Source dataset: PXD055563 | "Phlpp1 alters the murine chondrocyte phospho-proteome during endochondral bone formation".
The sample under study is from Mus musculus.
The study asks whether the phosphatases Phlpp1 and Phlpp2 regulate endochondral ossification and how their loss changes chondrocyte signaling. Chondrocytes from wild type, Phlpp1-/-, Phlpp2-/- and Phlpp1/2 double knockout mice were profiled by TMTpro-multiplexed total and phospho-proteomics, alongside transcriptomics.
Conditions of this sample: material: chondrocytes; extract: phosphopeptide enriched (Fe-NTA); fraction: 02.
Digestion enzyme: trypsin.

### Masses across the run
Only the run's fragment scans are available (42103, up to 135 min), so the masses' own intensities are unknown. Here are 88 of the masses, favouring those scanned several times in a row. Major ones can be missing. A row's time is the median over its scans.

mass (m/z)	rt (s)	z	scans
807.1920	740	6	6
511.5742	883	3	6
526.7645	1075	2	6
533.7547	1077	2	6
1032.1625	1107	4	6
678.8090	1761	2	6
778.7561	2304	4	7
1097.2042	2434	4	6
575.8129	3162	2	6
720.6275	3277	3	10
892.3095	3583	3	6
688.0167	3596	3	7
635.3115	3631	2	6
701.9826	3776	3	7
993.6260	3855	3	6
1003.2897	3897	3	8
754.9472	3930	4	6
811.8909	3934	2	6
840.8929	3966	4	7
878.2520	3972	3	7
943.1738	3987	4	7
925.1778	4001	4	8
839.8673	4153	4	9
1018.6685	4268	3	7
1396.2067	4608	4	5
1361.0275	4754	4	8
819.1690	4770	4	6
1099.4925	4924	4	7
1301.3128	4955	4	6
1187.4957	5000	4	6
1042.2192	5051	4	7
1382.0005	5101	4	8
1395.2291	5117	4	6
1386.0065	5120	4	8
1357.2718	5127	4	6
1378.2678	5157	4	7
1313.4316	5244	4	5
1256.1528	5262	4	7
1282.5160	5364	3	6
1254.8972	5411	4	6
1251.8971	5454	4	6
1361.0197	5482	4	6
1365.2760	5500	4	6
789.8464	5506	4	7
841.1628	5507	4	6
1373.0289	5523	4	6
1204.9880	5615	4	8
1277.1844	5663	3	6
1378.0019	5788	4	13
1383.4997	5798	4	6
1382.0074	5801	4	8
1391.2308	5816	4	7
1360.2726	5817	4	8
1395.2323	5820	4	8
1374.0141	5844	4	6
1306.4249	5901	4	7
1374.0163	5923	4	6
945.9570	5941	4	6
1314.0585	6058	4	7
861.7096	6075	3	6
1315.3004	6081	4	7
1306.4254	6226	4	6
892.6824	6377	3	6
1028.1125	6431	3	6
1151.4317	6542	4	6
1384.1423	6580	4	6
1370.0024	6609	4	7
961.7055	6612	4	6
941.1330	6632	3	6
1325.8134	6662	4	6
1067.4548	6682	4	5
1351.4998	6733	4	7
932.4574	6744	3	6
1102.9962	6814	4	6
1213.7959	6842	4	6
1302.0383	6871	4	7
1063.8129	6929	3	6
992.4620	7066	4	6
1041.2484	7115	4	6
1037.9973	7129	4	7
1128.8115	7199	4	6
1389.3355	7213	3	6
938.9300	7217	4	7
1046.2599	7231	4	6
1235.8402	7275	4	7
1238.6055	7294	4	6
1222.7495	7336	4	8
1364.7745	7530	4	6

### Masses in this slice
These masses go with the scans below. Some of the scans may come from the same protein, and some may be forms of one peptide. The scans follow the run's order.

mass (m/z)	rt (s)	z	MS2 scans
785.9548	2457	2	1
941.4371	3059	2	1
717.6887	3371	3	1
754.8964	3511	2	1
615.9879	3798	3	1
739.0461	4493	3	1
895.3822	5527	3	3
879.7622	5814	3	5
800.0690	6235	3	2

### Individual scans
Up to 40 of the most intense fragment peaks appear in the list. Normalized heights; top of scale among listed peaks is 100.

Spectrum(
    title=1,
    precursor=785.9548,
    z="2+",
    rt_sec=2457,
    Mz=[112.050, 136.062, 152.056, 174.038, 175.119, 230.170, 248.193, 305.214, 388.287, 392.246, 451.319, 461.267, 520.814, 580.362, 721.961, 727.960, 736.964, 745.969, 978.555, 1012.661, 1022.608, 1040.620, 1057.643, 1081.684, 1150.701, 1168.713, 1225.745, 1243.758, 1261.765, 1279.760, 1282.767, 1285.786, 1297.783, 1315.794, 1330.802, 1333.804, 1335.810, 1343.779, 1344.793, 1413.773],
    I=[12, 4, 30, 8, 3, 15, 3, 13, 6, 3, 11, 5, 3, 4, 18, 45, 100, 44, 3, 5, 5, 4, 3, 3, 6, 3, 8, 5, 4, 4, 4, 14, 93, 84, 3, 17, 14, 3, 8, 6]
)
Shortlist: unidentified

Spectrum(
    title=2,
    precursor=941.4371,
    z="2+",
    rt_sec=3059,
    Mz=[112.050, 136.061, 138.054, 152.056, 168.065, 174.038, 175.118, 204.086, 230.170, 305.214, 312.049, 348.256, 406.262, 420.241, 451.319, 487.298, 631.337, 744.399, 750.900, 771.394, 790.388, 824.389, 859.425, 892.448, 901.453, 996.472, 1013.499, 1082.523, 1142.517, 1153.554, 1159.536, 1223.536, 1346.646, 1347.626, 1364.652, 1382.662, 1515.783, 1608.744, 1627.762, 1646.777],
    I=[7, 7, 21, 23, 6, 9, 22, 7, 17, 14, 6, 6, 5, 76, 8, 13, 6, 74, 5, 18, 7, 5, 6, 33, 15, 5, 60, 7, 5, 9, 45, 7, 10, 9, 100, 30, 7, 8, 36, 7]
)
Shortlist:
  [+304.2071]-DPNAS[+79.9663]PGDAGEQAIR (prob. 0.99)
Protein: Vinculin (Vcl, Q64727)
Annotation:
* 1364.65 = y14-H3PO4
* 420.24 = b1
* 744.40 = y7
* 1013.50 = y10
* 892.45 = precursor-H3PO4++
* 175.12 = y1
* 771.39 = b5-H3PO4
* 305.21 = intact tag
* 487.30 = y4
* 1153.55 = y12-H3PO4
* 1082.52 = y11-H3PO4
* 859.43 = y8
* 631.34 = b3
* 996.47 = y10-NH3

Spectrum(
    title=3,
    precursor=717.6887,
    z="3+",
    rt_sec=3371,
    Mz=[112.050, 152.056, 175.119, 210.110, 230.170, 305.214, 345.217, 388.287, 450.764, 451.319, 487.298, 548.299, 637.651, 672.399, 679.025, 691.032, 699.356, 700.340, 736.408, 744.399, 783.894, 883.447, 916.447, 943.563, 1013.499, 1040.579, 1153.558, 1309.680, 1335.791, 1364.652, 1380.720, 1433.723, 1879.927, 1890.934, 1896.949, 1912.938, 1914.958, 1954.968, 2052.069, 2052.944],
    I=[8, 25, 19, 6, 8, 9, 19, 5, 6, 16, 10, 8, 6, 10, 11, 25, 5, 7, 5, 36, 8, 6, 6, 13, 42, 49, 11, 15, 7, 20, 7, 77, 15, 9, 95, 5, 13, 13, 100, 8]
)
Against scan 2, the neutral mass is about 269.18 Da heavier. The peaks in common include that scan's y1, y4, y7 and y10.
Shortlist:
  [+304.2071]-LRDPNAS[+79.9663]PGDAGEQAIR (prob. 0.99)
Protein: Vinculin (Vcl, Q64727)
Annotation:
* 1040.58 = b7-H3PO4
* 1013.50 = y10
* 744.40 = y7
* 1364.65 = y14-H3PO4
* 345.22 = b3++
* 175.12 = y1
* 1309.68 = b10-H3PO4
* 1153.56 = y12-H3PO4
* 672.40 = b3-NH3
* 487.30 = y4
* 305.21 = intact tag
* 783.89 = b13-H3PO4++
* 1380.72 = b11-H3PO4
* 883.45 = b15-H3PO4++
* 916.45 = y9
* 450.76 = b5++

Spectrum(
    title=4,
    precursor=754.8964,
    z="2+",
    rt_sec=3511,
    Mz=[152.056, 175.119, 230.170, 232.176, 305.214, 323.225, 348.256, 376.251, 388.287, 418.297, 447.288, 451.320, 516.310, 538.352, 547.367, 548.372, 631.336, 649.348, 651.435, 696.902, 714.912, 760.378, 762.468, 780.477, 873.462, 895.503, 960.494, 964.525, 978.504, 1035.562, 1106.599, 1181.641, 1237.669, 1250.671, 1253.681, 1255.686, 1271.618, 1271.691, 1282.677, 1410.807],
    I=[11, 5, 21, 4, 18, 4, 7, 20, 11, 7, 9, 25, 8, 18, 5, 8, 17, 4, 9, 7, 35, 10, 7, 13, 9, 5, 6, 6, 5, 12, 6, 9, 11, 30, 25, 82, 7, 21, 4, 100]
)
Shortlist:
  [+304.2071]-AAS[+79.9663]DELSK[+304.2071] (prob. 0.99)
Protein: Vinculin (Vcl, Q64727)
Annotation:
* 451.32 = y1
* 376.25 = b1
* 305.21 = intact tag
* 538.35 = y2
* 631.34 = b4-H3PO4
* 780.48 = y4
* 1035.56 = y7-H3PO4
* 760.38 = b5-H3PO4
* 873.46 = b6-H3PO4
* 447.29 = b2
* 651.44 = y3
* 516.31 = b3-H3PO4
* 348.26 = a1
* 762.47 = y4-H2O
* 960.49 = b7-H3PO4
* 964.53 = y6-H3PO4
* 895.50 = y5

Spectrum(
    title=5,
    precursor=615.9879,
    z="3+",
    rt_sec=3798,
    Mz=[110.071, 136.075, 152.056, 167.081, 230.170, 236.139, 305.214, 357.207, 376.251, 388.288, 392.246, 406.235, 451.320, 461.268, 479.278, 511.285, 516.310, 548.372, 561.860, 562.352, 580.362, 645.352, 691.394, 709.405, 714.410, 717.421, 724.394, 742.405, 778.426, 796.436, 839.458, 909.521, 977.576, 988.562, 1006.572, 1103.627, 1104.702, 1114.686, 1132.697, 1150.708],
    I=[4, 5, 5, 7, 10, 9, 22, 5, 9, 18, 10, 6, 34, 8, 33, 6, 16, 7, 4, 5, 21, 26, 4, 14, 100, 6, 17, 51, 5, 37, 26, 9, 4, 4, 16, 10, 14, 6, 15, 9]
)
Shortlist:
  [+304.2071]-SSPS[+79.9663]PPLSEEK[+304.2071] (prob. 0.98)
Protein: Sorting nexin-11 (Snx11, Q91WL6)
Annotation:
* 742.41 = b5-H3PO4
* 796.44 = y4
* 451.32 = y1
* 479.28 = b2
* 645.35 = b4-H3PO4
* 839.46 = b6-H3PO4
* 305.21 = intact tag
* 580.36 = y2
* 1006.57 = y6
* 709.41 = y3
* 392.25 = b1
* 1103.63 = y7
* 909.52 = y5
* 461.27 = b2-H2O
* 778.43 = y4-H2O
* 562.35 = y2-H2O
* 691.39 = y3-H2O
* 988.56 = y6-H2O

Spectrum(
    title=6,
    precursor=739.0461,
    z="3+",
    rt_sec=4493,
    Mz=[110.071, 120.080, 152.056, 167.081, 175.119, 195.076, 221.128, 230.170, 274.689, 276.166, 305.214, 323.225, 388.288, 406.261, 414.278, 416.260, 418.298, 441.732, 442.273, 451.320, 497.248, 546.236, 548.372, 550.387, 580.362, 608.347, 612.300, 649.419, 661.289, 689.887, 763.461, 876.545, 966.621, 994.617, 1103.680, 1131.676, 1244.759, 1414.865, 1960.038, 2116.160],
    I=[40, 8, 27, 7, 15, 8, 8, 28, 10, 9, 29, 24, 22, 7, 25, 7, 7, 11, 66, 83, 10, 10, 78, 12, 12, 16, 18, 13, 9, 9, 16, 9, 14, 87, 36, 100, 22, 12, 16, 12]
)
Shortlist:
  [+304.2071]-HPS[+79.9663]PC[+57.0215]QFTINTPK[+304.2071] (prob. 0.99)
Protein: Histone-lysine N-methyltransferase 2D (Kmt2d, Q6PDK2)
Annotation:
* 451.32 = y1
* 548.37 = y2
* 442.27 = b1
* 110.07 = immonium H
* 305.21 = intact tag
* 414.28 = a1
* 763.46 = y4
* 608.35 = b3-H3PO4
* 649.42 = y3
* 546.24 = b6++
* 274.69 = y2++
* 497.25 = b6-H3PO4++
* 876.55 = y5
* 661.29 = b8-H2O++
* 120.08 = immonium F

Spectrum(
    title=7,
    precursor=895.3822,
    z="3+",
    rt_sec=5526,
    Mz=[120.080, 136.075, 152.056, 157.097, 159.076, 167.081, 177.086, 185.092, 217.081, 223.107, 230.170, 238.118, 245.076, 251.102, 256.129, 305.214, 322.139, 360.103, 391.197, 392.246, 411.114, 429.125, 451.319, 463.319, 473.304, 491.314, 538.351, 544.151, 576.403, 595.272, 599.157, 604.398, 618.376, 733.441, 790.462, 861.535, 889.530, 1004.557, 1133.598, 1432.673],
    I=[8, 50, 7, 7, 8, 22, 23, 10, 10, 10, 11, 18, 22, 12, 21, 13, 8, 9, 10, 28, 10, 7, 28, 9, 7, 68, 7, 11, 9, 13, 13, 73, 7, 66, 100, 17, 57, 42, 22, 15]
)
Shortlist:
  [+304.2071]-SVIEGVDEDS[+79.9663]DLSDDEPSAYSA (prob. 0.65)
  [+304.2071]-SVIEGVDEDSDLS[+79.9663]DDEPSAYSA (prob. 0.30)
The peaks do not settle the modification site.
Protein: Lysosomal cobalamin transport escort protein LMBD1 (Lmbrd1, Q8K0B2)
Annotation, assuming the first:
* 790.46 = b5
* 604.40 = b3
* 491.31 = b2
* 733.44 = b4
* 889.53 = b6
* 136.08 = immonium Y
* 1004.56 = b7
* 392.25 = b1
* 177.09 = y2
* 1133.60 = b8
* 245.08 = DE internal
* 167.08 = PS-H2O internal
* 256.13 = PSA internal
* 238.12 = PSA-H2O internal
* 861.54 = a6
* 1432.67 = b11-H3PO4
* 595.27 = y6
* 305.21 = intact tag
* 251.10 = YS internal
* 223.11 = YS-CO internal
* 185.09 = PS internal
* 217.08 = DE-CO internal
* 360.10 = DED internal
* 576.40 = a3
* 463.32 = a2
* 159.08 = y2-H2O
* 322.14 = y3-H2O
* 157.10 = GV internal
* 473.30 = b2-H2O

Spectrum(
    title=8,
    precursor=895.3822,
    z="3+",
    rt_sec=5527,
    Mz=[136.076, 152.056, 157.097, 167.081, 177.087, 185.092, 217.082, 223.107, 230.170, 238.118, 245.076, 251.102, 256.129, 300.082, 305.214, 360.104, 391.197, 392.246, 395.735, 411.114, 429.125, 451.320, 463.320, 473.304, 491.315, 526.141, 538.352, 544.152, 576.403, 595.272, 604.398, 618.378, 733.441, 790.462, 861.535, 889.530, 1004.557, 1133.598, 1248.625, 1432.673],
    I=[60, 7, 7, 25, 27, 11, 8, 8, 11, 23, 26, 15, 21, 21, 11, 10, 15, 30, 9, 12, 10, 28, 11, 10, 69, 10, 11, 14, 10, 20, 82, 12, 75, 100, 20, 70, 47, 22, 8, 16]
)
Shortlist:
  [+304.2071]-SVIEGVDEDS[+79.9663]DLSDDEPSAYSA (prob. 0.60)
  [+304.2071]-SVIEGVDEDSDLS[+79.9663]DDEPSAYSA (prob. 0.35)
The peaks do not settle the modification site.
Protein: Lysosomal cobalamin transport escort protein LMBD1 (Lmbrd1, Q8K0B2)
Annotation, assuming the first:
* 790.46 = b5
* 604.40 = b3
* 733.44 = b4
* 889.53 = b6
* 491.32 = b2
* 136.08 = immonium Y
* 1004.56 = b7
* 392.25 = b1
* 177.09 = y2
* 245.08 = DE internal
* 167.08 = PS-H2O internal
* 238.12 = PSA-H2O internal
* 1133.60 = b8
* 256.13 = PSA internal
* 861.54 = a6
* 595.27 = y6
* 1432.67 = b11-H3PO4
* 251.10 = YS internal
* 305.21 = intact tag
* 185.09 = PS internal
* 463.32 = a2
* 360.10 = DED internal
* 473.30 = b2-H2O
* 576.40 = a3
* 217.08 = DE-CO internal
* 223.11 = YS-CO internal
* 1248.63 = b9
* 157.10 = GV internal

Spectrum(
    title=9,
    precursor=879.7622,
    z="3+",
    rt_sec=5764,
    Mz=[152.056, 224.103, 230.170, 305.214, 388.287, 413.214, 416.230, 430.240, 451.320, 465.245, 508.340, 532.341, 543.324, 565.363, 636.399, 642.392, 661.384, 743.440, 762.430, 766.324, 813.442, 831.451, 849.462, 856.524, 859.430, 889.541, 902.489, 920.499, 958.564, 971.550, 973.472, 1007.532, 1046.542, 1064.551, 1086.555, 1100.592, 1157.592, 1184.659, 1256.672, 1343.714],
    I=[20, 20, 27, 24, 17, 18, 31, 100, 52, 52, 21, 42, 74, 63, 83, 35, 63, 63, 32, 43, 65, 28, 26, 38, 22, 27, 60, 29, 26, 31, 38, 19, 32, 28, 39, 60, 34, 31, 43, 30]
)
Shortlist:
  [+304.2071]-C[+57.0215]PS[+79.9663]LDNLAVPES[+79.9663]PGVAGGK[+304.2071] picked at isotope +1 (prob. 0.99)
Protein: Histone-lysine N-methyltransferase 2D (Kmt2d, Q6PDK2)
Annotation:
* 636.40 = y4
* 565.36 = y3
* 451.32 = y1
* 465.25 = b1
* 1256.67 = b9-H3PO4
* 1086.56 = b7-H3PO4
* 973.47 = b6-H3PO4
* 1157.59 = b8-H3PO4
* 1184.66 = y10-H3PO4
* 889.54 = y7
* 958.56 = y8-H3PO4
* 305.21 = intact tag
* 859.43 = b5-H3PO4
* 508.34 = y2

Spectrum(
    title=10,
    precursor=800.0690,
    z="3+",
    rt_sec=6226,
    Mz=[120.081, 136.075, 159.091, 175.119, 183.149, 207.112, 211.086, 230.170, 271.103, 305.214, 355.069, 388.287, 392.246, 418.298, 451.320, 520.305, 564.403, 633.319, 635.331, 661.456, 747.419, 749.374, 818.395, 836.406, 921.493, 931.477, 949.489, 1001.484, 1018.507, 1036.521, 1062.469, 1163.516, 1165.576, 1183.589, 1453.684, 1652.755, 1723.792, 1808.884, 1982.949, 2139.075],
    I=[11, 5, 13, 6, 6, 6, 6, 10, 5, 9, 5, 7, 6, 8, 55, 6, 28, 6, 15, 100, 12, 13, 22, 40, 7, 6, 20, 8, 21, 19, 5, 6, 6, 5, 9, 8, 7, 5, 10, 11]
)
Shortlist:
  [+304.2071]-SQDNSISFSNS[+79.9663]WPLK[+304.2071] (prob. 0.65)
  [+304.2071]-SQDNSISFS[+79.9663]NSWPLK[+304.2071] (prob. 0.35)
The peaks do not settle the modification site.
Protein: TOG array regulator of axonemal microtubules protein 1 (Togaram1, Q6A070)
Annotation, assuming the first:
* 661.46 = y3
* 451.32 = y1
* 836.41 = b5
* 564.40 = y2
* 818.40 = b5-H2O
* 1018.51 = b7-H2O
* 949.49 = b6
* 1036.52 = b7
* 635.33 = b3
* 159.09 = immonium W
* 749.37 = b4
* 120.08 = immonium F
* 305.21 = intact tag
* 1453.68 = b11-H3PO4
* 921.49 = a6
* 520.31 = b2
* 392.25 = b1
* 931.48 = b6-H2O
* 1165.58 = b8-H2O
* 1183.59 = b8

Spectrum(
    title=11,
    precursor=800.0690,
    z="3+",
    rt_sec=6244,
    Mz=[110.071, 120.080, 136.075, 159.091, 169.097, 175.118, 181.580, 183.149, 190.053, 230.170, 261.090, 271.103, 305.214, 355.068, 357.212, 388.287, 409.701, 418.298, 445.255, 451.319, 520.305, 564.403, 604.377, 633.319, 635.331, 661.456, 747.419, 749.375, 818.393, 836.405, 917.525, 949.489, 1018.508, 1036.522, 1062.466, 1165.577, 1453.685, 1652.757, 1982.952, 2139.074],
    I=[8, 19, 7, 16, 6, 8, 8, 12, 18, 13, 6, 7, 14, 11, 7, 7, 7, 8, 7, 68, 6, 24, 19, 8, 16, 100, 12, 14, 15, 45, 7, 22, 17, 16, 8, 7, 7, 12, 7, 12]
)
Shortlist:
  [+304.2071]-SQDNSISFSNS[+79.9663]WPLK[+304.2071] (prob. 0.55)
  [+304.2071]-SQDNSISFS[+79.9663]NSWPLK[+304.2071] (prob. 0.40)
The peaks do not settle the modification site.
Protein: TOG array regulator of axonemal microtubules protein 1 (Togaram1, Q6A070)
Annotation, assuming the first:
* 661.46 = y3
* 451.32 = y1
* 836.41 = b5
* 564.40 = y2
* 949.49 = b6
* 120.08 = immonium F
* 1018.51 = b7-H2O
* 635.33 = b3
* 1036.52 = b7
* 159.09 = immonium W
* 818.39 = b5-H2O
* 305.21 = intact tag
* 749.38 = b4
* 1453.69 = b11-H3PO4
* 1165.58 = b8-H2O
* 520.31 = b2

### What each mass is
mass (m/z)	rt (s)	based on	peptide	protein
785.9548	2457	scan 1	not assigned	-
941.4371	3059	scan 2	[+304.2071]-DPNAS[+79.9663]PGDAGEQAIR	Vcl
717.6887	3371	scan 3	[+304.2071]-LRDPNAS[+79.9663]PGDAGEQAIR	Vcl
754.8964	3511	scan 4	[+304.2071]-AAS[+79.9663]DELSK[+304.2071]	Vcl
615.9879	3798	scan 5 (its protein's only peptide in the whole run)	[+304.2071]-SSPS[+79.9663]PPLSEEK[+304.2071]	Snx11 (rests on one peptide)
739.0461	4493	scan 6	[+304.2071]-HPS[+79.9663]PC[+57.0215]QFTINTPK[+304.2071]	Kmt2d
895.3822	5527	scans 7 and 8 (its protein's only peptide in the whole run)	[+304.2071]-SVIEGVDEDS[+79.9663]DLSDDEPSAYSA (site uncertain)	Lmbrd1 (rests on one peptide)
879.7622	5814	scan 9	[+304.2071]-C[+57.0215]PS[+79.9663]LDNLAVPES[+79.9663]PGVAGGK[+304.2071] picked at isotope +1	Kmt2d
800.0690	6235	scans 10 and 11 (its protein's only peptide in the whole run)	[+304.2071]-SQDNSISFSNS[+79.9663]WPLK[+304.2071] (site uncertain)	Togaram1 (rests on one peptide)

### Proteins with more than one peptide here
- Scans 2, 3 and 4: 3 peptides of Vinculin (Vcl, Q64727). These scans cover residues 284-300 and 785-792 of its 1066 residues.
- Scans 6 and 9: 2 peptides of Histone-lysine N-methyltransferase 2D (Kmt2d, Q6PDK2). These scans cover residues 2206-2224 and 3120-3132 of its 5588 residues.